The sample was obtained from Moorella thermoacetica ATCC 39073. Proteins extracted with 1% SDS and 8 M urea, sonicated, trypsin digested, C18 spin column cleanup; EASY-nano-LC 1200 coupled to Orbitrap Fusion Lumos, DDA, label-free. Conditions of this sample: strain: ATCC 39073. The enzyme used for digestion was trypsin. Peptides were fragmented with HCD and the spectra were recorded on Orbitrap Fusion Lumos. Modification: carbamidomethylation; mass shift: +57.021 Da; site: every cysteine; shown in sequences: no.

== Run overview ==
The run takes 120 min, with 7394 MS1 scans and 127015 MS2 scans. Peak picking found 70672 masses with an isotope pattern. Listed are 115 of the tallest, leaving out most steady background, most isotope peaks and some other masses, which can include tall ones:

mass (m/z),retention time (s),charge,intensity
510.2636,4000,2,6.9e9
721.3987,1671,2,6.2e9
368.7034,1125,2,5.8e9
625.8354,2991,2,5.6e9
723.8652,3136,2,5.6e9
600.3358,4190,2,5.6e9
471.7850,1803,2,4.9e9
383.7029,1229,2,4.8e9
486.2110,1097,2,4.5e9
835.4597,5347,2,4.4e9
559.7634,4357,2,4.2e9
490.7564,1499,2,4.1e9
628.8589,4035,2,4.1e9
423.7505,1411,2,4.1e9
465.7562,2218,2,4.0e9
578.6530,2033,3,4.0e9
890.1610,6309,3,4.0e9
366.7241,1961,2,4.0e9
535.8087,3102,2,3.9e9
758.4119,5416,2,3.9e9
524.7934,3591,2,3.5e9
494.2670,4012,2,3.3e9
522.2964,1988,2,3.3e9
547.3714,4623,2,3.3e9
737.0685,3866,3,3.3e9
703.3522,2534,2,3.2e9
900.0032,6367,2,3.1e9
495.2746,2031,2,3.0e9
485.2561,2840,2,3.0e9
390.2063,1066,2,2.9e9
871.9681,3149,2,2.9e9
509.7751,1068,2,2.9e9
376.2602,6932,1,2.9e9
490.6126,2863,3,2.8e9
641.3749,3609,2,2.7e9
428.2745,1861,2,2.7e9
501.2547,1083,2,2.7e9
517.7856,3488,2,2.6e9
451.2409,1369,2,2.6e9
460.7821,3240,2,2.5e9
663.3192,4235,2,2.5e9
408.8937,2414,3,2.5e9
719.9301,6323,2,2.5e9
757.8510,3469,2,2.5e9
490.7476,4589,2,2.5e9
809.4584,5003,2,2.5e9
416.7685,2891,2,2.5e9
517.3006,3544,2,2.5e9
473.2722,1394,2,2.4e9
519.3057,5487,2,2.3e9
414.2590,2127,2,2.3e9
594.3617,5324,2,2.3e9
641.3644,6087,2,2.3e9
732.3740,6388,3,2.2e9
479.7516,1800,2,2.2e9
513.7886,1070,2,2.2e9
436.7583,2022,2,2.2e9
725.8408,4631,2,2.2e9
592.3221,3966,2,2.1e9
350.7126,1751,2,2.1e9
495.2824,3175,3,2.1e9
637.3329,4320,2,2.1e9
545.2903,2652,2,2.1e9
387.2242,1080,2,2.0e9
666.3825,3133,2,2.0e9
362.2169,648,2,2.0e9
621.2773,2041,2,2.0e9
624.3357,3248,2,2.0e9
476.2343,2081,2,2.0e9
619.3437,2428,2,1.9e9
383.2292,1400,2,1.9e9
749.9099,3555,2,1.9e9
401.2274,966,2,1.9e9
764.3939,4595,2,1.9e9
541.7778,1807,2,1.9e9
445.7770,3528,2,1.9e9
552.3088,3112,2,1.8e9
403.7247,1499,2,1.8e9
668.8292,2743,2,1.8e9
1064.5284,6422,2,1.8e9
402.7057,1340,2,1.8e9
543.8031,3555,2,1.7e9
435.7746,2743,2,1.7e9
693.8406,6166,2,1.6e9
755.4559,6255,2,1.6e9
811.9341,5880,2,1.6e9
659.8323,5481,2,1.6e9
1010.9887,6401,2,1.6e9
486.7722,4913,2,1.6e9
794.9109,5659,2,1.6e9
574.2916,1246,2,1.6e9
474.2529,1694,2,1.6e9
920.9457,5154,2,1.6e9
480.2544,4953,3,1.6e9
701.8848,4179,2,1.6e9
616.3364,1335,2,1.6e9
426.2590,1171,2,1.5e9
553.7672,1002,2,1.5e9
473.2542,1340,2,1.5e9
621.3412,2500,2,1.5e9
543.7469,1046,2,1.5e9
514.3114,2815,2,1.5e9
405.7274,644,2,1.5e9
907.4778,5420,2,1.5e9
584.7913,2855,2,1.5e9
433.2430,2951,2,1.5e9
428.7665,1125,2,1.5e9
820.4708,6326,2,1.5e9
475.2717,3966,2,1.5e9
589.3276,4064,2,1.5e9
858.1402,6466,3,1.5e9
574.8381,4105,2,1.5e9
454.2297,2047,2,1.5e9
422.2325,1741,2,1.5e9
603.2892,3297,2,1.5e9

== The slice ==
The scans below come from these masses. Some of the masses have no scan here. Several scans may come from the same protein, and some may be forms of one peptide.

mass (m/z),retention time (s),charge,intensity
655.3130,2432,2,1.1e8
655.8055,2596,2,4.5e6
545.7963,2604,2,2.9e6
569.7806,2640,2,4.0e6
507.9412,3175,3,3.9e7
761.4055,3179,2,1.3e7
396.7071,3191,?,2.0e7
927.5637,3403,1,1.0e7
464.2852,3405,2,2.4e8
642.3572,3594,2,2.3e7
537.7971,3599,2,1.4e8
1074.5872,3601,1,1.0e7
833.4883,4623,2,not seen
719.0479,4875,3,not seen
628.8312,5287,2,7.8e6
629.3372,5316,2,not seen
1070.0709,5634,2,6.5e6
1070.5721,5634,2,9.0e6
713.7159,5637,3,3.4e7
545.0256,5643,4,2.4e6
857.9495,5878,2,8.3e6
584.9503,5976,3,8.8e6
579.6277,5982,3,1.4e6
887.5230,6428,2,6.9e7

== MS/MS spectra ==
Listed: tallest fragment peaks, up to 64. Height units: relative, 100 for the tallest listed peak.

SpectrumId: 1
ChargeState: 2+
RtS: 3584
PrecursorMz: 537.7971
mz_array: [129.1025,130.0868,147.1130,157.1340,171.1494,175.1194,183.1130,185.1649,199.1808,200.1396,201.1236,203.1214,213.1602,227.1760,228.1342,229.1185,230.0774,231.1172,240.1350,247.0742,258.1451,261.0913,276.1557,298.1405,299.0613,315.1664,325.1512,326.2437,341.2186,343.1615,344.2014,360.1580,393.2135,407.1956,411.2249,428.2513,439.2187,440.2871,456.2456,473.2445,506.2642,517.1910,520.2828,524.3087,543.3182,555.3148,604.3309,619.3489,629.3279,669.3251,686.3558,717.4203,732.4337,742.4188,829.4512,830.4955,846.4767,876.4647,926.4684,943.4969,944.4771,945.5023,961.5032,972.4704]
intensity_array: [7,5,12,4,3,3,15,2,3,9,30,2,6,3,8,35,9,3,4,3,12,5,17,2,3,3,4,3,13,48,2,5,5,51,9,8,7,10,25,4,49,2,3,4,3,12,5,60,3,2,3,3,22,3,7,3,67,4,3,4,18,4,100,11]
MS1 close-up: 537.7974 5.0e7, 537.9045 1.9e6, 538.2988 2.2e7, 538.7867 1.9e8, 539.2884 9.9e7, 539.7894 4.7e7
Peak labels: 147.11 is y1+, 276.16 is y2+, 407.20 is y3+, 506.26 is y4+, 619.35 is y5+, 732.43 is y6+, 846.48 is y7+, 961.50 is y8+, 229.12 is b2+, 343.16 is b3+, 456.25 is b4+, 129.10 is y1-H2O+, 130.09 is y1-NH3+, 258.15 is y2-H2O+, 829.45 is y7-NH3+, 943.50 is y8-H2O+, 944.48 is y8-NH3+, 325.15 is b3-H2O+, 439.22 is b4-NH3+, 201.12 is a2+, 315.17 is a3+, 428.25 is a4+, 185.16 is internal-LV-CO, 199.18 is internal-LL-CO, 200.14 is internal-NL-CO, 203.12 is internal-VM-CO, 213.16 is internal-LV, 227.18 is internal-LL, 228.13 is internal-NL, 230.08 is internal-DN, 231.12 is internal-VM, 261.09 is internal-ME, 326.24 is internal-LLV, 341.22 is internal-NLL, 344.20 is internal-LVM, 440.29 is internal-NLLV
Peptide: IDNLLVMEK
Reliability: very high
Close rivals: nothing close
Protein: Putative signal transduction protein with CBS domains (Moth_1136, Q2RJD9)
Probable co-eluting peptide: MDLIASVAEK (2+, m/z 538.79): 247.07 is b2+, 360.16 is b3+, 473.24 is b4+, 604.33 is y6+, 830.50 is y8+

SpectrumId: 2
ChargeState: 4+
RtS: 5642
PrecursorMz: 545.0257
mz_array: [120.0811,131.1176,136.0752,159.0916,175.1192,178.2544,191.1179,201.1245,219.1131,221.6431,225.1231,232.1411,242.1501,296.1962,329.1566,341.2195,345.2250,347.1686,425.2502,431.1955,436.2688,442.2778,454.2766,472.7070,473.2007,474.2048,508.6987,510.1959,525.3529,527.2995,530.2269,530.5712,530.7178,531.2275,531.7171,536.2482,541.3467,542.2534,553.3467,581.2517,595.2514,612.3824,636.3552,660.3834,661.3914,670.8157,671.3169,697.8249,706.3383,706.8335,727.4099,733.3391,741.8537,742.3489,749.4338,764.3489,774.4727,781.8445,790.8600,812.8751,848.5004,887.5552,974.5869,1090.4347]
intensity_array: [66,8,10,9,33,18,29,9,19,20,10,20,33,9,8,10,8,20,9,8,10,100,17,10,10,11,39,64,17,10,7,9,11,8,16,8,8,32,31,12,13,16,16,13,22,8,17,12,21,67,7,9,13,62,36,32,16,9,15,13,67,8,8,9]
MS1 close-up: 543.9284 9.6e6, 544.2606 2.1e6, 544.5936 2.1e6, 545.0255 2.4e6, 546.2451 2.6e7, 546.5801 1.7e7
Peak labels: 175.12 is y1+, 764.35 is y13++, 812.88 is y14++, 454.28 is b4+, 553.35 is b5+, 436.27 is b4-H2O+, 525.35 is a5+
Peptide: RPVTVPPDMTIEEAALLMR plus a calcium ion in place of two protons (+37.947 Da), site not determined
Reliability: low
Close rivals: nothing close
Protein: Putative signal transduction protein with CBS domains (Moth_1136, Q2RJD9), if the peptide is right

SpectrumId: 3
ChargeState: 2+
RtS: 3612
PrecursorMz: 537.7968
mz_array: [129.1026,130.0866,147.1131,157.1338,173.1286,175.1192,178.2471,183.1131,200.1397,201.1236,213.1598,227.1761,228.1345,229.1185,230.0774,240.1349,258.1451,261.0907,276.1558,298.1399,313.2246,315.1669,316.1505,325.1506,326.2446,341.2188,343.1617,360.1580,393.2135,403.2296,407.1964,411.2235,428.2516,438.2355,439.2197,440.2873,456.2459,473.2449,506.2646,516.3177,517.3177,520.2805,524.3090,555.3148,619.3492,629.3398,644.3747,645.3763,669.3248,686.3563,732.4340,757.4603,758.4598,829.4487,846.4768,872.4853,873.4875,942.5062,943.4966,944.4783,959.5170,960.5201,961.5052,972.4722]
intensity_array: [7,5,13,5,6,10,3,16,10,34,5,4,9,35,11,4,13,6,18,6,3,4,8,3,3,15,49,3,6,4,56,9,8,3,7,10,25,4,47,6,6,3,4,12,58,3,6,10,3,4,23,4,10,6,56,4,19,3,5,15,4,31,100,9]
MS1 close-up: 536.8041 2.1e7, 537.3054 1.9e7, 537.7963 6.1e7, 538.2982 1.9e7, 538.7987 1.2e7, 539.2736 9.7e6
The same precursor as scan 1 and at about the same time. Shared peaks include that scan's y1+, y2+, y3+, y4+, y5+, y6+, y7+ and y8+.
Peak labels: 147.11 is y1+, 276.16 is y2+, 407.20 is y3+, 506.26 is y4+, 619.35 is y5+, 732.43 is y6+, 846.48 is y7+, 961.51 is y8+, 229.12 is b2+, 343.16 is b3+, 456.25 is b4+, 129.10 is y1-H2O+, 130.09 is y1-NH3+, 258.15 is y2-H2O+, 829.45 is y7-NH3+, 943.50 is y8-H2O+, 944.48 is y8-NH3+, 325.15 is b3-H2O+, 438.24 is b4-H2O+, 439.22 is b4-NH3+, 201.12 is a2+, 315.17 is a3+, 428.25 is a4+, 200.14 is internal-NL-CO, 213.16 is internal-LV, 227.18 is internal-LL, 228.13 is internal-NL, 230.08 is internal-DN, 261.09 is internal-ME, 326.24 is internal-LLV, 341.22 is internal-NLL, 360.16 is internal-VME, 440.29 is internal-NLLV, 473.24 is internal-LVME
Peptide: IDNLLVMEK
Reliability: very high
Close rivals: nothing close
Protein: Putative signal transduction protein with CBS domains (Moth_1136, Q2RJD9)
Probable co-eluting peptide: ISDLQILDR (2+, m/z 536.80): 175.12 is y1+, 316.15 is b3+, 403.23 is y3+, 516.32 is y4+, 644.37 is y5+, 757.46 is y6+, 872.49 is y7+, 959.52 is y8+

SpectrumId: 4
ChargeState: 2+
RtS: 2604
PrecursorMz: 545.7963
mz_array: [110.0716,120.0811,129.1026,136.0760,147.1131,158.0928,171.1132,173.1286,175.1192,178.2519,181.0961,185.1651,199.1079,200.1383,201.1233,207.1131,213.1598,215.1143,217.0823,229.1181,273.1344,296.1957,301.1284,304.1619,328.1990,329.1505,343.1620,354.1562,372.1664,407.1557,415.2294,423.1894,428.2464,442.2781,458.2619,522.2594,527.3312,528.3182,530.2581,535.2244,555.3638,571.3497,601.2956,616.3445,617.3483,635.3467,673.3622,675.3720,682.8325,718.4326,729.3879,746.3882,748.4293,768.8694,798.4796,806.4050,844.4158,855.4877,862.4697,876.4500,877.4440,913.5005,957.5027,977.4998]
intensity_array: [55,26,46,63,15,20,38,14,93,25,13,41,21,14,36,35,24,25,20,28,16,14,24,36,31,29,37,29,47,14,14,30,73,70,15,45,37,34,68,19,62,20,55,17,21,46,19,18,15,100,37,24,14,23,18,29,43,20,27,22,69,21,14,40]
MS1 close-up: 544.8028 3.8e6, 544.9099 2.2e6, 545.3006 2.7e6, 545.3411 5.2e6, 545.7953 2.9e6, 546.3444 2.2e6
Relative to scan 1, this peptide measures about 16.00 Da heavier. The peaks in common include scan 1's b2+, b3+ and y1+. Moved by the same mass: that scan's y3+ to 423.19, y4+ to 522.26, y5+ to 635.35, y6+ to 748.43, y7+ to 862.47.
Peak labels: 147.11 is y1+, 423.19 is y3+, 522.26 is y4+, 635.35 is y5+, 748.43 is y6+, 862.47 is y7+, 977.50 is y8+, 229.12 is b2+, 343.16 is b3+, 129.10 is y1-H2O+, 458.26 is y4-CH4SO+, 571.35 is y5-CH4SO+, 913.50 is y8-CH4SO+, 201.12 is a2+
Peptide: IDNLLVM[+15.9949]EK
Reliability: very high
Close rivals: nothing close
Protein: Putative signal transduction protein with CBS domains (Moth_1136, Q2RJD9)

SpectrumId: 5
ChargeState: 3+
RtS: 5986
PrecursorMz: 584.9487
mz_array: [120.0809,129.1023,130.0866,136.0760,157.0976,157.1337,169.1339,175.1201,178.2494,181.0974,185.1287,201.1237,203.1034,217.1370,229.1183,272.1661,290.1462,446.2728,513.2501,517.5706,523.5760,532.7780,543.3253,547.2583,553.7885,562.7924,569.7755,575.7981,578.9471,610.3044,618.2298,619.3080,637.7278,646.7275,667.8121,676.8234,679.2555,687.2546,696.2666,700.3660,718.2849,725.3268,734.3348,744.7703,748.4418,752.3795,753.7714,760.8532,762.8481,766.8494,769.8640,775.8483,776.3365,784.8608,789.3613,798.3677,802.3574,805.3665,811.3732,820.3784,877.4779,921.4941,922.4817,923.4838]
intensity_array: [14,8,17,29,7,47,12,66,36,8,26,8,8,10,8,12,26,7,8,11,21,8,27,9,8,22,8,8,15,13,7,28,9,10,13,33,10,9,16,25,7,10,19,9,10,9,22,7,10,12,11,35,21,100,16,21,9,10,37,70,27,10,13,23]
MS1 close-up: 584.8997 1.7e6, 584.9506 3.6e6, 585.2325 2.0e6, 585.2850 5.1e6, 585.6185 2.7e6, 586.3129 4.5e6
Peak labels: none
Peptide: none found

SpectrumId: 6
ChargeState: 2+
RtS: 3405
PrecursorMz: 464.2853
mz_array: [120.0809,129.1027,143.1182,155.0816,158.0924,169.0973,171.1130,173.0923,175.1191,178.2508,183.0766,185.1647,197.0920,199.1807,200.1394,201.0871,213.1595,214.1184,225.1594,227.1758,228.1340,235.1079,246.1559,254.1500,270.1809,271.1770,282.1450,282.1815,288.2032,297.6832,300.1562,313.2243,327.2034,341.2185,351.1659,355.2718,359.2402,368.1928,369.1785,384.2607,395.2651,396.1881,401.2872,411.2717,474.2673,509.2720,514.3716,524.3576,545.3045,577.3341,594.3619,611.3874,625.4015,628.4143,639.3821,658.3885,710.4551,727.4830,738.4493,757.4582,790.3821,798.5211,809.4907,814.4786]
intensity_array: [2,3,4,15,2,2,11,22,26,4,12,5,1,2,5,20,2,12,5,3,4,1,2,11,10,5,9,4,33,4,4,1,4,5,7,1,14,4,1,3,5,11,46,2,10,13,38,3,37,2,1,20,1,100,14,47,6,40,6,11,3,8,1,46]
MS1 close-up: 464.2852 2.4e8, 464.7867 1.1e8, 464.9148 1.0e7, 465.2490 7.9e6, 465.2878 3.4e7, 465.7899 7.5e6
Peak labels: 175.12 is y1+, 246.16 is y2+, 359.24 is y3+, 474.27 is y4+, 545.30 is y5+, 658.39 is y6+, 757.46 is y7+, 814.48 is y8+, 171.11 is b2+, 270.18 is b3+, 158.09 is y1-NH3+, 143.12 is a2+, 341.22 is internal-GVLA
Peptide: IGVLADIAR
Reliability: very high
Close rivals: nothing close
Protein: Putative signal transduction protein with CBS domains (Moth_1136, Q2RJD9)
Probable co-eluting peptide: EAVNLLLR (2+, m/z 464.28): 201.09 is b2+, 288.20 is y2+, 300.16 is b3+, 401.29 is y3+, 514.37 is y4+, 628.41 is y5+, 727.48 is y6+, 798.52 is y7+

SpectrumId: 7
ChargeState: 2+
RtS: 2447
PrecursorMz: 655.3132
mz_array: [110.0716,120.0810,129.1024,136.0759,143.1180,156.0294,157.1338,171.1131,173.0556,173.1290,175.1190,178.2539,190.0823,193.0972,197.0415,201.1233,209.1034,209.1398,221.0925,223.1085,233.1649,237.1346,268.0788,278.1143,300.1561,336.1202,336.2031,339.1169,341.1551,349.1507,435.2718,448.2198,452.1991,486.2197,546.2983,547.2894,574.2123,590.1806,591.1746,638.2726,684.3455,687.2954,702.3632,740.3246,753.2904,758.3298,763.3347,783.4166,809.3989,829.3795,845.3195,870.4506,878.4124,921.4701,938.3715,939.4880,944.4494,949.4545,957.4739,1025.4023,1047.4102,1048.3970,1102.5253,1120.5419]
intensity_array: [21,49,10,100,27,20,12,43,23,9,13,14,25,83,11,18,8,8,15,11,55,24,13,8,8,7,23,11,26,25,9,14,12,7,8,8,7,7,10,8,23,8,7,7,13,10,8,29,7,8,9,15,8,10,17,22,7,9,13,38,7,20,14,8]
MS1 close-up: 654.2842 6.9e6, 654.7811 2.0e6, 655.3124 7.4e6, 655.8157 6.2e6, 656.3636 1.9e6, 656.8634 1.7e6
Peak labels: 190.08 is y2+, 763.33 is y7+, 221.09 is b2+, 349.15 is b3+, 448.22 is b4+, 547.29 is b5+, 684.35 is b6+, 783.42 is b7+, 870.45 is b8+, 957.47 is b9+, 1120.54 is b10+, 173.06 is y2-NH3+, 336.12 is y3-NH3+, 944.45 is y9-NH3+, 1102.53 is b10-H2O+, 193.10 is a2+, 336.20 is internal-VVH, 435.27 is internal-VVHV, 110.07 is imm. H, 136.08 is imm. Y
Peptide: GYQVVHVSSYNG
Reliability: very high
Close rivals: nothing close
Protein: Putative signal transduction protein with CBS domains (Moth_1136, Q2RJD9)

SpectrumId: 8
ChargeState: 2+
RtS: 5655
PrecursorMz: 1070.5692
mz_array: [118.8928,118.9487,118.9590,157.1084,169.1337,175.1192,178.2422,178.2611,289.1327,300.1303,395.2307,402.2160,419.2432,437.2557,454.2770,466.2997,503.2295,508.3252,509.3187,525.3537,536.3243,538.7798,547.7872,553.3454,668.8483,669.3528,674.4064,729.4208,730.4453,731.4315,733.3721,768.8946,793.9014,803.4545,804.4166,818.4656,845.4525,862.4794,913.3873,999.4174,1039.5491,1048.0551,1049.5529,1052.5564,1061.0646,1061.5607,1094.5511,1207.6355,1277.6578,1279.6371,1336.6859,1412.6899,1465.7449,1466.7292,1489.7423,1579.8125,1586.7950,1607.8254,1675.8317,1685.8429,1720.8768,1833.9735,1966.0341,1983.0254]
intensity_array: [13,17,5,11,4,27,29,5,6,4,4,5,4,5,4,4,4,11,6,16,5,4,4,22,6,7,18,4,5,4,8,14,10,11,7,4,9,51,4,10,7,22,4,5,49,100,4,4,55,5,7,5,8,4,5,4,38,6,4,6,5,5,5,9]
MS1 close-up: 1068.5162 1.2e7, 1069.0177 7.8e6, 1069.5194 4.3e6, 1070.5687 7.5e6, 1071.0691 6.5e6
Peak labels: 175.12 is y1+, 419.24 is y3+, 674.41 is y6+, 803.45 is y7+, 1277.66 is y11+, 1489.74 is y13+, 1586.80 is y14+, 793.90 is y14++, 1685.84 is y15+, 1983.03 is y18+, 454.28 is b4+, 553.35 is b5+, 862.48 is b8+, 1094.55 is b10+, 547.79 is b10++, 1207.64 is b11+, 1336.69 is b12+, 668.85 is b12++, 1465.74 is b13+, 733.37 is b13++, 768.89 is b14++, 1607.83 is b15+, 804.42 is b15++, 1720.88 is b16+, 1833.97 is b17+, 157.11 is y1-H2O+, 289.13 is y2-NH3+, 402.22 is y3-NH3+, 1966.03 is y18-NH3+, 437.26 is b4-NH3+, 536.32 is b5-NH3+, 845.45 is b8-NH3+, 538.78 is b10-H2O++, 525.35 is a5+, 1579.81 is a15+, 1061.06 is prec-H2O++, 1061.56 is prec-NH3++, 395.23 is internal-TVPP, 669.35 is b12++ isotope
Peptide: RPVTVPPDMTIEEAALLMR selected as M+1
Reliability: very high
Close rivals: nothing close
Protein: Putative signal transduction protein with CBS domains (Moth_1136, Q2RJD9)

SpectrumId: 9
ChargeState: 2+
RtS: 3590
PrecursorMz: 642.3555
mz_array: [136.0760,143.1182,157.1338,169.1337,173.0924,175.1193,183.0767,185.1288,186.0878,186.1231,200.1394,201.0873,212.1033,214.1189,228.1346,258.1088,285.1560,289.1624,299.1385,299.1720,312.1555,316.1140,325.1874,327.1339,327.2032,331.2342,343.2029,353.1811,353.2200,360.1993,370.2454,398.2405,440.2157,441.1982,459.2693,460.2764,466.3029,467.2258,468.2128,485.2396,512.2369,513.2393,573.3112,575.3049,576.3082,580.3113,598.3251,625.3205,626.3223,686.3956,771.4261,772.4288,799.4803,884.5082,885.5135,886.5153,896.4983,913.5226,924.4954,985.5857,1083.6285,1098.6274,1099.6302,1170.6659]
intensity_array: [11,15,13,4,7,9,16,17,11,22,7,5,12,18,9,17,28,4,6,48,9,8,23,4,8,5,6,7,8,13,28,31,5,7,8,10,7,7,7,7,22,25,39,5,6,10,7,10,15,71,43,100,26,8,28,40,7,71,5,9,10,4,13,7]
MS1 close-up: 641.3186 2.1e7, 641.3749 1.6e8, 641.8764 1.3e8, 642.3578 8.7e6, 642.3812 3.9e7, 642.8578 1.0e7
Peak labels: 175.12 is y1+, 289.16 is y2+, 360.20 is y3+, 459.27 is y4+, 573.31 is y5+, 686.40 is y6+, 799.48 is y7+, 913.52 is y8+, 1083.63 is y10+, 201.09 is b2+, 258.11 is b3+, 485.24 is b5+, 598.33 is b6+, 896.50 is y8-NH3+, 183.08 is b2-H2O+, 353.18 is b4-H2O+, 467.23 is b5-H2O+, 468.21 is b5-NH3+, 580.31 is b6-H2O+, 173.09 is a2+, 285.16 is internal-GIN, 327.20 is internal-INV
Peptide: EAGINIINVANR
Reliability: very high
Close rivals: nothing close
Protein: Putative signal transduction protein with CBS domains (Moth_1136, Q2RJD9)
Probable co-eluting peptide: IANVIPVDEAIK (2+, m/z 641.37): 185.13 is b2+, 299.17 is b3+, 331.23 is y3+, 398.24 is b4+, 460.28 is y4+, 575.30 is y5+, 771.43 is y7+, 884.51 is y8+

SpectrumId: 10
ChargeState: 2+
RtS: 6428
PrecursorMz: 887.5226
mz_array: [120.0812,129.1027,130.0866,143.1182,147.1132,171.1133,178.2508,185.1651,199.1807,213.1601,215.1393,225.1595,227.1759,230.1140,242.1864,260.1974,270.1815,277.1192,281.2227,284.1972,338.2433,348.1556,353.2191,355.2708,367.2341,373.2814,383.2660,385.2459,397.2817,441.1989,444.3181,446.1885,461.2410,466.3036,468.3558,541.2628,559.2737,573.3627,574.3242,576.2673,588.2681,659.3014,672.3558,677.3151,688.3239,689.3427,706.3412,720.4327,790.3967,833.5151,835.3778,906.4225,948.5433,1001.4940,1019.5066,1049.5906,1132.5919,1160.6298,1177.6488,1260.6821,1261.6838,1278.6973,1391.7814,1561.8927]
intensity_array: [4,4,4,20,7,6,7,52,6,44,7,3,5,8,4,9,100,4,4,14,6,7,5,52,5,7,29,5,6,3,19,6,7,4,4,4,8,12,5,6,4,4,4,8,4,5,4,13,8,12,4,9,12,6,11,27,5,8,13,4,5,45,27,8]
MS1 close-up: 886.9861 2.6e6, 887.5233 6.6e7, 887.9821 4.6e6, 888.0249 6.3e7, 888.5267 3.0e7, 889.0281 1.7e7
Peak labels: 147.11 is y1+, 260.20 is y2+, 373.28 is y3+, 444.32 is y4+, 573.36 is y5+, 720.43 is y6+, 833.52 is y7+, 948.54 is y8+, 1049.59 is y9+, 1177.65 is y10+, 1278.70 is y11+, 1391.78 is y12+, 1561.89 is y14+, 213.16 is b2+, 270.18 is b3+, 383.27 is b4+, 129.10 is y1-H2O+, 130.09 is y1-NH3+, 355.27 is y3-H2O+, 1160.63 is y10-NH3+, 1260.68 is y11-H2O+, 185.17 is a2+, 242.19 is a3+, 143.12 is internal-GI-CO, 171.11 is internal-GI, 199.18 is internal-II-CO, 215.14 is internal-IT, 227.18 is internal-II, 230.11 is internal-TQ, 277.12 is internal-FE, 284.20 is internal-GII, 348.16 is internal-FEA, 385.25 is internal-GIIT, 446.19 is internal-TQTD, 461.24 is internal-LFEA, 120.08 is imm. F, 1261.68 is y11-H2O+ isotope
Peptide: LVGIITQTDLFEALIK
Reliability: very high
Close rivals: nothing close
Protein: Putative signal transduction protein with CBS domains (Moth_1136, Q2RJD9)

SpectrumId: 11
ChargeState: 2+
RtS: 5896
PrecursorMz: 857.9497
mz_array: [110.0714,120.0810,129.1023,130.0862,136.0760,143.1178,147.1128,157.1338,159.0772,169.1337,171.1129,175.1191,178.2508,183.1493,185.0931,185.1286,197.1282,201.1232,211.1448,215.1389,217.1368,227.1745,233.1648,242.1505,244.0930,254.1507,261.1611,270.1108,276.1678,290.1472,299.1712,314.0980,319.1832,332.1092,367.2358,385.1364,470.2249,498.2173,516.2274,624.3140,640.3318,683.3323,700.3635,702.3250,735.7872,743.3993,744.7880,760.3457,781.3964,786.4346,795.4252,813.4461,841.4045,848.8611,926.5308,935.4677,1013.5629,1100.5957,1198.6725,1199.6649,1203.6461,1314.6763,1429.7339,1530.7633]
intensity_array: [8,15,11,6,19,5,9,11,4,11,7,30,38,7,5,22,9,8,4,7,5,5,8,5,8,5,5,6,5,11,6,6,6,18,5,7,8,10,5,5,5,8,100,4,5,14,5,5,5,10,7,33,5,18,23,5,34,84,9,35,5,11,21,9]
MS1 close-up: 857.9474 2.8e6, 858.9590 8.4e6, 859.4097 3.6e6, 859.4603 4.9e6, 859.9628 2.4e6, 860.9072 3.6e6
Peak labels: 175.12 is y1+, 290.15 is y2+, 700.36 is y6+, 813.45 is y7+, 926.53 is y8+, 1013.56 is y9+, 1100.60 is y10+, 1199.66 is y11+, 1530.76 is y14+, 185.13 is b2+, 516.23 is b5+, 702.33 is b7+, 683.33 is y6-NH3+, 498.22 is b5-H2O+, 157.13 is a2+, 183.15 is internal-LP-CO, 201.12 is internal-SL, 211.14 is internal-LP, 227.17 is internal-LL, 314.10 is internal-TDD-H2O, 332.11 is internal-TDD
Peptide: LATDDVSSLLPALEDR
Reliability: very high
Close rivals: nothing close
Protein: Putative signal transduction protein with CBS domains (Moth_1136, Q2RJD9)

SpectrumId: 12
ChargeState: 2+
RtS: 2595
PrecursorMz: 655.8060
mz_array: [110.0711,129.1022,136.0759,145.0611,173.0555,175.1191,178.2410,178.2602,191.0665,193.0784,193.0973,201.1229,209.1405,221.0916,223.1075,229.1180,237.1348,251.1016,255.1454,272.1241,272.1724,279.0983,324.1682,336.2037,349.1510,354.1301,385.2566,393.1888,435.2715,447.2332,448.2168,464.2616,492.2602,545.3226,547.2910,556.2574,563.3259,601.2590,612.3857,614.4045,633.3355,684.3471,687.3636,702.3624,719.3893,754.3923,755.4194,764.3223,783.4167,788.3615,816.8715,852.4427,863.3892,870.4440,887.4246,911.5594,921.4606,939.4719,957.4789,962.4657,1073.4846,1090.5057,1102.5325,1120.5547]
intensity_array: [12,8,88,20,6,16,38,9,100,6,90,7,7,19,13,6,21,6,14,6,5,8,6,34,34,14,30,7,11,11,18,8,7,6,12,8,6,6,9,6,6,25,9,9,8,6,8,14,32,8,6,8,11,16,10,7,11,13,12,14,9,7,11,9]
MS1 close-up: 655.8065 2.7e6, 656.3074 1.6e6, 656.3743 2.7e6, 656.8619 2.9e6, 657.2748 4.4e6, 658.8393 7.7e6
Compared with scan 7, the neutral mass is about 0.99 Da heavier. Recurring here: that scan's b2+, b3+, b4+, b5+, b6+, b7+, b8+ and b9+. Shifted by that mass: scan 7's y2+ to 191.07, y7+ to 764.32.
Peak labels: 191.07 is y2+, 354.13 is y3+, 764.32 is y7+, 863.39 is y8+, 962.47 is y9+, 221.09 is b2+, 349.15 is b3+, 448.22 is b4+, 547.29 is b5+, 684.35 is b6+, 783.42 is b7+, 870.44 is b8+, 957.48 is b9+, 173.06 is y2-H2O+, 1073.48 is y10-NH3+, 852.44 is b8-H2O+, 939.47 is b9-H2O+, 1102.53 is b10-H2O+, 193.10 is a2+, 755.42 is a7+, 209.14 is internal-VH-CO, 223.11 is internal-SY-CO, 237.13 is internal-VH, 251.10 is internal-SY, 279.10 is internal-YN[+0.9840], 324.17 is internal-HVS, 336.20 is internal-VVH, 435.27 is internal-VVHV, 464.26 is internal-QVVH, 110.07 is imm. H, 136.08 is imm. Y
Peptide: GYQVVHVSSYN[+0.9840]G
Reliability: very high
Close rivals: nothing close
Protein: Putative signal transduction protein with CBS domains (Moth_1136, Q2RJD9)

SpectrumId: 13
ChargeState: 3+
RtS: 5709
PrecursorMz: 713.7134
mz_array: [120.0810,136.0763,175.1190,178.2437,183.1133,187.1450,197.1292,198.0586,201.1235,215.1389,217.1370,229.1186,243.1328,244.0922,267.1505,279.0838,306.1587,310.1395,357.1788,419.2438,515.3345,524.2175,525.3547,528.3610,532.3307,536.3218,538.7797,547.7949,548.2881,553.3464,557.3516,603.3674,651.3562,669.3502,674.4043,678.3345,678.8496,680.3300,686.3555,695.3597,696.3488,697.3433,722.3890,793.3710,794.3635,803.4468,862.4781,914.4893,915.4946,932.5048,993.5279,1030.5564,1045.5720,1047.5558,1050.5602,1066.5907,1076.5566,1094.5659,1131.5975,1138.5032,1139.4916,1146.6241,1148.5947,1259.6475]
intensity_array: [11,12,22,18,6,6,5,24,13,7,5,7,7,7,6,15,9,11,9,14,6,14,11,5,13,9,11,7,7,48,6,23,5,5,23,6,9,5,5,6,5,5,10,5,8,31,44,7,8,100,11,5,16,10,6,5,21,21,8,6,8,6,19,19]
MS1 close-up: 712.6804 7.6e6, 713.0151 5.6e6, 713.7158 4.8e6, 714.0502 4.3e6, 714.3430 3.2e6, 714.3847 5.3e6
Peak labels: 175.12 is y1+, 306.16 is y2+, 419.24 is y3+, 532.33 is y4+, 603.37 is y5+, 674.40 is y6+, 803.45 is y7+, 932.50 is y8+, 1045.57 is y9+, 1146.62 is y10+, 553.35 is b5+, 862.48 is b8+, 993.53 is b9+, 1094.57 is b10+, 547.79 is b10++, 914.49 is y8-H2O+, 1259.65 is y11-H2O+, 536.32 is b5-NH3+, 1076.56 is b10-H2O+, 538.78 is b10-H2O++, 525.35 is a5+, 183.11 is internal-VT-H2O, 187.15 is internal-TI-CO, 197.13 is internal-PV, 201.12 is internal-VT, 215.14 is internal-TI, 243.13 is internal-IE, 310.14 is internal-PPD
Peptide: RPVTVPPDMTIEEAALLMR
Reliability: very high
Close rivals: nothing close
Protein: Putative signal transduction protein with CBS domains (Moth_1136, Q2RJD9)

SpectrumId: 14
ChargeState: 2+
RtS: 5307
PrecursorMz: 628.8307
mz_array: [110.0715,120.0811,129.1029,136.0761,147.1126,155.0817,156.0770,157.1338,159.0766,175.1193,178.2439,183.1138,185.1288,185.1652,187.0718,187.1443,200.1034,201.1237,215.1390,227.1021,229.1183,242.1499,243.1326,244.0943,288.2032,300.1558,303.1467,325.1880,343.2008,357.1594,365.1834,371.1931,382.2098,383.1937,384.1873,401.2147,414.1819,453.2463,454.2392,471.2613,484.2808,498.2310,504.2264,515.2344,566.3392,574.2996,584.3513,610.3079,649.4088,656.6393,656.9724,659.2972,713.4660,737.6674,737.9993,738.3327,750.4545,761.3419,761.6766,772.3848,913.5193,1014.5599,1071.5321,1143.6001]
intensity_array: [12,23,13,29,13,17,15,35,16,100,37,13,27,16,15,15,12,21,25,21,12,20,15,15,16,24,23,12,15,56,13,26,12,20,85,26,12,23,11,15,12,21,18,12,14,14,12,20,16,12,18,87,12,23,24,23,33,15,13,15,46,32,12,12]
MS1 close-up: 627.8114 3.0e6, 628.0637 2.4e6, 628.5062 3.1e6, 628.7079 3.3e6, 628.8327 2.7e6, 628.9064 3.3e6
Peak labels: 175.12 is y1+, 288.20 is y2+, 649.41 is y5+, 750.45 is y6+, 913.52 is y7+, 136.08 is imm. Y
Peptide: DDIYTYVVLR
Reliability: high
Close rivals: nothing close
Protein: Putative signal transduction protein with CBS domains (Moth_1136, Q2RJD9)

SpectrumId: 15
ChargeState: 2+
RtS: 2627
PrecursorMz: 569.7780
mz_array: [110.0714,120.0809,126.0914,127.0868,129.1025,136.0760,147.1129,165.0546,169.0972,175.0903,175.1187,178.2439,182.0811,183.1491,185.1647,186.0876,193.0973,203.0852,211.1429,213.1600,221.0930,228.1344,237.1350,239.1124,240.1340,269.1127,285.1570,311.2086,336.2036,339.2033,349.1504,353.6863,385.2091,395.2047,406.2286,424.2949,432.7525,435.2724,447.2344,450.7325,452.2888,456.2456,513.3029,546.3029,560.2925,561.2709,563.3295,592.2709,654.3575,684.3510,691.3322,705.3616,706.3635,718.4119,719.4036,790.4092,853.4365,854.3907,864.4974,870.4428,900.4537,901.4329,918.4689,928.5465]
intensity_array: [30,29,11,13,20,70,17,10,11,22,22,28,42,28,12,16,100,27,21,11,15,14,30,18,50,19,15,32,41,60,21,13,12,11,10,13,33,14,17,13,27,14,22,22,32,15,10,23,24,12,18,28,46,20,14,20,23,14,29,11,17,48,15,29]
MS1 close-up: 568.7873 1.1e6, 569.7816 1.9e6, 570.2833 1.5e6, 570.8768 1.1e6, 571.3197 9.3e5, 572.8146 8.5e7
Relative to scan 7, the neutral mass is about 171.07 Da lighter. The peaks in common include scan 7's b2+, b3+, b6+ and b8+. Shifted by that mass: that scan's y7+ to 592.27 (y5+ here).
Peak labels: 182.08 is y1+, 269.11 is y2+, 592.27 is y5+, 691.33 is y6+, 790.41 is y7+, 918.47 is y8+, 221.09 is b2+, 349.15 is b3+, 684.35 is b6+, 870.44 is b8+, 900.45 is y8-H2O+, 901.43 is y8-NH3+, 450.73 is y8-H2O++, 193.10 is a2+, 561.27 is prec-NH3++, 336.20 is internal-VVH, 435.27 is internal-VVHV, 110.07 is imm. H, 136.08 is imm. Y
Peptide: GYQVVHVSSY
Reliability: very high
Close rivals: nothing close
Protein: Putative signal transduction protein with CBS domains (Moth_1136, Q2RJD9)

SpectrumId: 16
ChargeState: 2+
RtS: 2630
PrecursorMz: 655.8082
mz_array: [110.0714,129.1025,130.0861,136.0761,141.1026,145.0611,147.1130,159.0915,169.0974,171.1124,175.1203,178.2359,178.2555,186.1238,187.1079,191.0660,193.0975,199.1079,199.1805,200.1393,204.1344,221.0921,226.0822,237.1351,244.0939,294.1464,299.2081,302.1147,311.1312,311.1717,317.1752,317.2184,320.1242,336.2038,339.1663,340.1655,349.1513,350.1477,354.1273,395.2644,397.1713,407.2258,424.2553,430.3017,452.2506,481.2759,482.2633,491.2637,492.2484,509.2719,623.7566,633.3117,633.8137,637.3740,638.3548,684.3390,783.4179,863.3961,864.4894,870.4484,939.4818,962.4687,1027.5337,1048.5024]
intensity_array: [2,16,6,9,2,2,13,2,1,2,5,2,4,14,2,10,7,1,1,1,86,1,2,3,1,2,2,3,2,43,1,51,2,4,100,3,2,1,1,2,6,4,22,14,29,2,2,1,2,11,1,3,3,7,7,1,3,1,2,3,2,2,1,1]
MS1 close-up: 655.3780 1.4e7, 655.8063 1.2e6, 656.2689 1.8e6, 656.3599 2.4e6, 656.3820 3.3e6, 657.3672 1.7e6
The same precursor as scan 12. Shared peaks include that scan's b3+, b6+, b7+, b8+, y2+, y3+, y8+ and y9+.
Peak labels: 191.07 is y2+, 354.13 is y3+, 863.40 is y8+, 962.47 is y9+, 221.09 is b2+, 349.15 is b3+, 684.34 is b6+, 783.42 is b7+, 870.45 is b8+, 939.48 is b9-H2O+, 193.10 is a2+, 110.07 is imm. H, 136.08 is imm. Y
Peptide: GYQVVHVSSYN[+0.9840]G
Reliability: moderate
Close rivals: nothing close
Protein: Putative signal transduction protein with CBS domains (Moth_1136, Q2RJD9), if the peptide is right

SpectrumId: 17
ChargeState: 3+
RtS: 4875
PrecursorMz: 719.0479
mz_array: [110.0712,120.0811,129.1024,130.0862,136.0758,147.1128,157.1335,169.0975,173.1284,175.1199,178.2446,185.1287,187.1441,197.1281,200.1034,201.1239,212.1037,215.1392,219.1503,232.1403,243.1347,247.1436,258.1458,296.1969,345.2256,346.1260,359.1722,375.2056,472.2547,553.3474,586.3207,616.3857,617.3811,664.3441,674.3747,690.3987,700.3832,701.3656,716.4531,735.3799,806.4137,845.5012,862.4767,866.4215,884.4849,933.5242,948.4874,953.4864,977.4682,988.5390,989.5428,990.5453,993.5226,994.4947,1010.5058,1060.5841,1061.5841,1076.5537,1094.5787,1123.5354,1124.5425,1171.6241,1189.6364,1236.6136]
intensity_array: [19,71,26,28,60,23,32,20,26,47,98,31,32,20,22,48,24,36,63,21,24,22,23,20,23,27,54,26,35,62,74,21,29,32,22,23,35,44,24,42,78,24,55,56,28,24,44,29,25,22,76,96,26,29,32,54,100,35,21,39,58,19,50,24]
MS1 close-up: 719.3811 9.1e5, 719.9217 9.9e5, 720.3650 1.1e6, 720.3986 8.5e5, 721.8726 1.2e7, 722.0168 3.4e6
Relative to scan 13, this peptide measures about 16.00 Da heavier. The peaks in common include that scan's b5+, b8+, b9+, b10+ and y1+. Shifted by that mass: that scan's y6+ to 690.40, y8+ to 948.49.
Peak labels: 175.12 is y1+, 690.40 is y6+, 948.49 is y8+, 553.35 is b5+, 862.48 is b8+, 993.52 is b9+, 1094.58 is b10+, 884.48 is y8-CH4SO+, 1076.55 is b10-H2O+, 1189.64 is b11-H2O+
Peptide: RPVTVPPDMTIEEAALLM[+15.9949]R
Reliability: high
Close rivals: nothing close
Protein: Putative signal transduction protein with CBS domains (Moth_1136, Q2RJD9)
Probable co-eluting peptide: LAENGFAAGFDLGR (2+, m/z 719.36): 185.13 is b2+, 232.14 is y2+, 345.23 is y3+, 664.34 is y6+, 735.38 is y7+, 806.41 is y8+, 953.49 is y9+, 1010.51 is y10+

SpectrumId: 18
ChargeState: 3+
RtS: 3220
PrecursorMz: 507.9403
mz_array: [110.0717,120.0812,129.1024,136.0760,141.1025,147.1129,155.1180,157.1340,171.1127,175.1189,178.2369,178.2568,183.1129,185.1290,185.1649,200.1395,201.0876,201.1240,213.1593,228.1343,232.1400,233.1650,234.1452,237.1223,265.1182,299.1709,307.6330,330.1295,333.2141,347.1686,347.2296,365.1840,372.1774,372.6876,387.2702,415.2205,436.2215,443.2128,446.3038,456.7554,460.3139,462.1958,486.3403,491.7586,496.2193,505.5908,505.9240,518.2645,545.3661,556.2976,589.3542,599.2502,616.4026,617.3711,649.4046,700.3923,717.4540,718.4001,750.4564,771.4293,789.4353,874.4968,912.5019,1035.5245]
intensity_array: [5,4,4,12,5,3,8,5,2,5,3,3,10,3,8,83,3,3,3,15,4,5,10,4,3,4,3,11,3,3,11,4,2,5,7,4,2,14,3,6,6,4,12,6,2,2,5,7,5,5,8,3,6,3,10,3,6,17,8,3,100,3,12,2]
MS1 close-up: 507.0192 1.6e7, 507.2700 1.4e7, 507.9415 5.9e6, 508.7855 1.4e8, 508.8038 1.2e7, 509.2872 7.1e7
Relative to scan 14, this peptide measures about 265.15 Da heavier. Shared peaks include scan 14's y1+, y5+ and y6+.
Peak labels: 175.12 is y1+, 387.27 is y3+, 486.34 is y4+, 649.40 is y5+, 750.46 is y6+, 496.22 is b4+, 110.07 is imm. H, 136.08 is imm. Y
Peptide: HKDDIYTYVVLR
Reliability: high
Close rivals: nothing close
Protein: Putative signal transduction protein with CBS domains (Moth_1136, Q2RJD9)
Probable co-eluting peptide: NIAEEIISK (2+, m/z 508.79): 147.11 is y1+, 228.13 is b2+, 234.15 is y2+, 299.17 is b3+, 347.23 is y3+, 460.31 is y4+, 589.35 is y5+, 718.40 is y6+, 789.44 is y7+

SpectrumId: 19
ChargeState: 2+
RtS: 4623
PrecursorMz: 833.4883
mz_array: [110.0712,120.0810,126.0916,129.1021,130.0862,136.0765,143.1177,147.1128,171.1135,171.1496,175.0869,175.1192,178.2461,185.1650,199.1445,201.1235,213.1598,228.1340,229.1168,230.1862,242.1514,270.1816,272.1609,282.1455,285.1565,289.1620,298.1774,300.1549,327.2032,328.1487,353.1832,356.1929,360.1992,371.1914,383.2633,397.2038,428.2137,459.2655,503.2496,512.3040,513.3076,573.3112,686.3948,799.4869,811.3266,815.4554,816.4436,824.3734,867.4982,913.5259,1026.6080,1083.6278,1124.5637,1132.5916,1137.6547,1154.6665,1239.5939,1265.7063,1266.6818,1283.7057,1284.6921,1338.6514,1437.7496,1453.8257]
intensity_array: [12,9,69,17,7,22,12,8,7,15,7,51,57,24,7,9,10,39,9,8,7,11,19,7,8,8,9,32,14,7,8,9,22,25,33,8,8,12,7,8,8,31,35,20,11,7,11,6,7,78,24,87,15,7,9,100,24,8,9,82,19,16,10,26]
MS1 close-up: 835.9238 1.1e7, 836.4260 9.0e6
Relative to scan 9, the neutral mass is about 382.27 Da heavier. Recurring here: scan 9's y2+, y3+, y4+, y5+, y6+, y7+, y8+ and y10+. Shifted by that mass: scan 9's b5+ to 867.50 (b8+ here).
Peak labels: 175.12 is y1+, 289.16 is y2+, 360.20 is y3+, 459.27 is y4+, 573.31 is y5+, 686.39 is y6+, 799.49 is y7+, 913.53 is y8+, 1026.61 is y9+, 1083.63 is y10+, 1154.67 is y11+, 1283.71 is y12+, 1453.83 is y13+, 213.16 is b2+, 383.26 is b3+, 512.30 is b4+, 867.50 is b8+, 1265.71 is y12-H2O+, 1266.68 is y12-NH3+, 185.17 is a2+, 171.11 is internal-GI, 228.13 is internal-IN, 242.15 is internal-AGI, 270.18 is internal-VK[+42.0106], 272.16 is internal-K[+42.0106]E-CO, 282.15 is internal-K[+42.0106]E-H2O, 285.16 is internal-GIN, 300.15 is internal-K[+42.0106]E, 327.20 is internal-INV, 353.18 is internal-K[+42.0106]EA-H2O, 356.19 is internal-AGIN, 371.19 is internal-K[+42.0106]EA, 428.21 is internal-K[+42.0106]EAG, 126.09 is imm. K(ac)-NH3, 143.12 is imm. K(ac)
Peptide: LVK[+42.0106]EAGINIINVANR
Reliability: high
Close rivals: nothing close
Protein: Putative signal transduction protein with CBS domains (Moth_1136, Q2RJD9)

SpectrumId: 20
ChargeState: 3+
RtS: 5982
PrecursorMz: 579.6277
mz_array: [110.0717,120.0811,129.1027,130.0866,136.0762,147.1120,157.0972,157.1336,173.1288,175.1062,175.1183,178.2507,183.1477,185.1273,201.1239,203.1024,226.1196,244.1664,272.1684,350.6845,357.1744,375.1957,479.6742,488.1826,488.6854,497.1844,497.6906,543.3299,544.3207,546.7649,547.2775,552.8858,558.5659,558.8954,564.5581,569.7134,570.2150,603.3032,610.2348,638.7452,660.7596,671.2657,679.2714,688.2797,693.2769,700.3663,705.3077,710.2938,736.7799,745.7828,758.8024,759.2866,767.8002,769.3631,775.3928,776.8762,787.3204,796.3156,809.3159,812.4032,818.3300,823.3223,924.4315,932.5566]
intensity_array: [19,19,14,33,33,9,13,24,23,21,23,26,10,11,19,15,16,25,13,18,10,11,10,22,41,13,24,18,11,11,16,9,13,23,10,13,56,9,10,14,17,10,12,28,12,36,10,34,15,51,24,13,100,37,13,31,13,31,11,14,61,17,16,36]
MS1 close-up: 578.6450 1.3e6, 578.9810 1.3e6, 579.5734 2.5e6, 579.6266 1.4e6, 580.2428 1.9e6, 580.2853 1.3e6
Peak labels: 175.12 is y1+, 603.30 is y5+, 700.37 is y6+, 350.68 is y6++, 776.88 is y14++, 812.40 is y15++, 185.13 is b2+, 924.43 is b9+, 157.13 is a2+
Peptide: LATDDVSSLLPALEDR + a sodium ion in place of a proton (+21.982 Da) (site open)
Reliability: low
Close rivals: nothing close
Protein: Putative signal transduction protein with CBS domains (Moth_1136, Q2RJD9), if the peptide is right

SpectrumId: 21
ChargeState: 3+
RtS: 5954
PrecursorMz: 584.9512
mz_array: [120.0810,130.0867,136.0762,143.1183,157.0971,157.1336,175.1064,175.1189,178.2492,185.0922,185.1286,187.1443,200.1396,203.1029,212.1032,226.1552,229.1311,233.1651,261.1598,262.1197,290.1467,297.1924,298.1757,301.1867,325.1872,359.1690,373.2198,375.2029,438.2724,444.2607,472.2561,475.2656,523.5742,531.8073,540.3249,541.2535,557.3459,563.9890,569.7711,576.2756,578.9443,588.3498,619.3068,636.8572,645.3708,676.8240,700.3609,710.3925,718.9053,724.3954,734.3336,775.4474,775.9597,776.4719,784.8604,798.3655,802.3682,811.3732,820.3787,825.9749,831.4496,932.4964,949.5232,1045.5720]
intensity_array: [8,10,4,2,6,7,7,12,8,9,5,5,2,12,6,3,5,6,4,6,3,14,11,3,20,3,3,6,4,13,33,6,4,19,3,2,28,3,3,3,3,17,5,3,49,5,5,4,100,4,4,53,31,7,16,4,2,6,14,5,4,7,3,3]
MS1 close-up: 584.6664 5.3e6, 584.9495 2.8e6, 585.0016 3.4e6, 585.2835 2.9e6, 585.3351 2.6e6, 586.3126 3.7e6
Peak labels: 175.12 is y1+, 290.15 is y2+, 569.77 is y10++, 619.31 is y11++, 676.82 is y12++, 734.33 is y13++, 784.86 is y14++, 523.57 is y14+++, 820.38 is y15++, 185.13 is b2+, 811.37 is y15-H2O++, 157.13 is a2+, 578.94 is prec-H2O+++
Peptide: LATDDVSSLLPALEDR plus a calcium ion in place of two protons (+37.947 Da), site not determined
Reliability: low
Close rivals: nothing close
Protein: Putative signal transduction protein with CBS domains (Moth_1136, Q2RJD9), if the peptide is right

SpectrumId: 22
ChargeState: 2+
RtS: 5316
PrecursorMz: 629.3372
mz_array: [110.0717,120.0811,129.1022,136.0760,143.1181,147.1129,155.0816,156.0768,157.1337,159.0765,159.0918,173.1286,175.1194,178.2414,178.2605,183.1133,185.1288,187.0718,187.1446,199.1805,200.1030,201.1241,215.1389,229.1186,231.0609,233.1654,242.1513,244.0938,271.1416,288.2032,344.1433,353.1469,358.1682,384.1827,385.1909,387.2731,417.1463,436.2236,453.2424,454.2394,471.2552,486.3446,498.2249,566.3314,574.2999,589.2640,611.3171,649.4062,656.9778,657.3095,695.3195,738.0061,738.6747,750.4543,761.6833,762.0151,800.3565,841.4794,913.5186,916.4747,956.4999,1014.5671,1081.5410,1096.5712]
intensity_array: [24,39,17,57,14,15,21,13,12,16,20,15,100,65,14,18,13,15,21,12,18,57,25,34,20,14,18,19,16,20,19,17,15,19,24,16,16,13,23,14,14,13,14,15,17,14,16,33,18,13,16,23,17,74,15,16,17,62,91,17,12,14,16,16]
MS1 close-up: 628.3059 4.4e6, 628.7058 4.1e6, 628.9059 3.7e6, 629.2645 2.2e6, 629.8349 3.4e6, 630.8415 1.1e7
Peak labels: 175.12 is y1+, 288.20 is y2+, 387.27 is y3+, 486.34 is y4+, 649.41 is y5+, 750.45 is y6+, 913.52 is y7+, 231.06 is b2+, 344.14 is b3+, 136.08 is imm. Y
Peptide: DDIYTYVVLR selected as M+1
Reliability: high
Close rivals: nothing close
Protein: Putative signal transduction protein with CBS domains (Moth_1136, Q2RJD9)

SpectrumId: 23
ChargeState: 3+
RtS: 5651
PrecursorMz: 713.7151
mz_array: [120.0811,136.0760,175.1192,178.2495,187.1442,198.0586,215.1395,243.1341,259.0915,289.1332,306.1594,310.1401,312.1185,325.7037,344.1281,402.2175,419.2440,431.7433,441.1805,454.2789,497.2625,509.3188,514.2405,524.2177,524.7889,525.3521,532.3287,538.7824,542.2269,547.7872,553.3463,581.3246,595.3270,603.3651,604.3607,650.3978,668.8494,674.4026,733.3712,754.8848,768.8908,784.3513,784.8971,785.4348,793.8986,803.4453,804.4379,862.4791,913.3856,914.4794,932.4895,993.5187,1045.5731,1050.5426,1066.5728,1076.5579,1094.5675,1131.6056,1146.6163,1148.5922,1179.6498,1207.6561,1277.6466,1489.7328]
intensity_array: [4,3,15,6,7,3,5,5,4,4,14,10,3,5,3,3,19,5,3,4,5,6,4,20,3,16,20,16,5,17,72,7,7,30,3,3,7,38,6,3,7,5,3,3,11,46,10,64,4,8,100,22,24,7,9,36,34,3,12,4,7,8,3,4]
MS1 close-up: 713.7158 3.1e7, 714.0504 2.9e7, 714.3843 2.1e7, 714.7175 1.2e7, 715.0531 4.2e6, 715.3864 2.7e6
The same precursor as scan 13. Shared peaks include scan 13's y3+, y4+, y5+, y6+, y7+, y8+, y9+ and y10+.
Peak labels: 175.12 is y1+, 306.16 is y2+, 419.24 is y3+, 532.33 is y4+, 603.37 is y5+, 674.40 is y6+, 803.45 is y7+, 932.49 is y8+, 1045.57 is y9+, 1146.62 is y10+, 1489.73 is y13+, 793.90 is y14++, 454.28 is b4+, 553.35 is b5+, 650.40 is b6+, 325.70 is b6++, 862.48 is b8+, 431.74 is b8++, 993.52 is b9+, 497.26 is b9++, 1094.57 is b10+, 547.79 is b10++, 1207.66 is b11+, 668.85 is b12++, 733.37 is b13++, 768.89 is b14++, 289.13 is y2-NH3+, 402.22 is y3-NH3+, 785.43 is y7-H2O+, 914.48 is y8-H2O+, 784.90 is y14-H2O++, 1076.56 is b10-H2O+, 538.78 is b10-H2O++, 595.33 is b11-H2O++, 525.35 is a5+, 1066.57 is a10+, 1179.65 is a11+, 187.14 is internal-TI-CO, 215.14 is internal-TI, 243.13 is internal-IE, 259.09 is internal-EE, 310.14 is internal-PPD, 344.13 is internal-PDM, 441.18 is internal-PPDM, 542.23 is internal-PPDMT
Peptide: RPVTVPPDMTIEEAALLMR
Reliability: very high
Close rivals: nothing close
Protein: Putative signal transduction protein with CBS domains (Moth_1136, Q2RJD9)

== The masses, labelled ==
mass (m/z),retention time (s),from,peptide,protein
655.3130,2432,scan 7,GYQVVHVSSYNG,Putative signal transduction protein with CBS domains (Q2RJD9)
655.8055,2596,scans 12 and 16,GYQVVHVSSYN[+0.9840]G,Putative signal transduction protein with CBS domains (Q2RJD9)
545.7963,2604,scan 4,IDNLLVM[+15.9949]EK,Putative signal transduction protein with CBS domains (Q2RJD9)
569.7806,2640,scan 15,GYQVVHVSSY,Putative signal transduction protein with CBS domains (Q2RJD9)
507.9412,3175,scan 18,HKDDIYTYVVLR,Putative signal transduction protein with CBS domains (Q2RJD9)
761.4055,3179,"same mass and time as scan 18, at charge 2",HKDDIYTYVVLR,Putative signal transduction protein with CBS domains (Q2RJD9)
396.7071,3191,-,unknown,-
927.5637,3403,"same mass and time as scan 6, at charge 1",IGVLADIAR,Putative signal transduction protein with CBS domains (Q2RJD9)
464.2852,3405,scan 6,IGVLADIAR,Putative signal transduction protein with CBS domains (Q2RJD9)
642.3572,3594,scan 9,EAGINIINVANR,Putative signal transduction protein with CBS domains (Q2RJD9)
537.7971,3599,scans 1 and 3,IDNLLVMEK,Putative signal transduction protein with CBS domains (Q2RJD9)
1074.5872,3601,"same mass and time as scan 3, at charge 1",IDNLLVMEK,Putative signal transduction protein with CBS domains (Q2RJD9)
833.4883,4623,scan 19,LVK[+42.0106]EAGINIINVANR,Putative signal transduction protein with CBS domains (Q2RJD9)
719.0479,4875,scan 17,RPVTVPPDMTIEEAALLM[+15.9949]R,Putative signal transduction protein with CBS domains (Q2RJD9)
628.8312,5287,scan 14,DDIYTYVVLR,Putative signal transduction protein with CBS domains (Q2RJD9)
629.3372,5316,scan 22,DDIYTYVVLR selected as M+1,Putative signal transduction protein with CBS domains (Q2RJD9)
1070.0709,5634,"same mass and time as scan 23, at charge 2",RPVTVPPDMTIEEAALLMR,Putative signal transduction protein with CBS domains (Q2RJD9)
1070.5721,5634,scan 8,RPVTVPPDMTIEEAALLMR selected as M+1,Putative signal transduction protein with CBS domains (Q2RJD9)
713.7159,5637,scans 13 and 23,RPVTVPPDMTIEEAALLMR,Putative signal transduction protein with CBS domains (Q2RJD9)
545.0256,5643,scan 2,RPVTVPPDMTIEEAALLMR with a calcium ion in place of two protons (+37.947 Da) (unlocalised) (only a guess),"Putative signal transduction protein with CBS domains (Q2RJD9), if the peptide is right"
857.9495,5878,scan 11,LATDDVSSLLPALEDR,Putative signal transduction protein with CBS domains (Q2RJD9)
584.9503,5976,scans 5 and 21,"LATDDVSSLLPALEDR and a calcium ion in place of two protons (+37.947 Da), position not fixed by the fragments (only a guess)","Putative signal transduction protein with CBS domains (Q2RJD9), if the peptide is right"
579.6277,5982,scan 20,LATDDVSSLLPALEDR with a sodium ion in place of a proton (+21.982 Da) (unlocalised) (only a guess),"Putative signal transduction protein with CBS domains (Q2RJD9), if the peptide is right"
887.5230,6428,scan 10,LVGIITQTDLFEALIK,Putative signal transduction protein with CBS domains (Q2RJD9)

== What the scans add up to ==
- Scans 1, 3, 4, 6, 7, 8, 9, 10, 11, 12, 13, 14, 15, 17, 18, 19, 22 and 23: 11 peptides of Putative signal transduction protein with CBS domains (Moth_1136, Q2RJD9). These scans cover residues 84-102, 106-114, 117-132 and 151-214 of its 214 residues. Scans 2, 16, 20 and 21 may belong here too.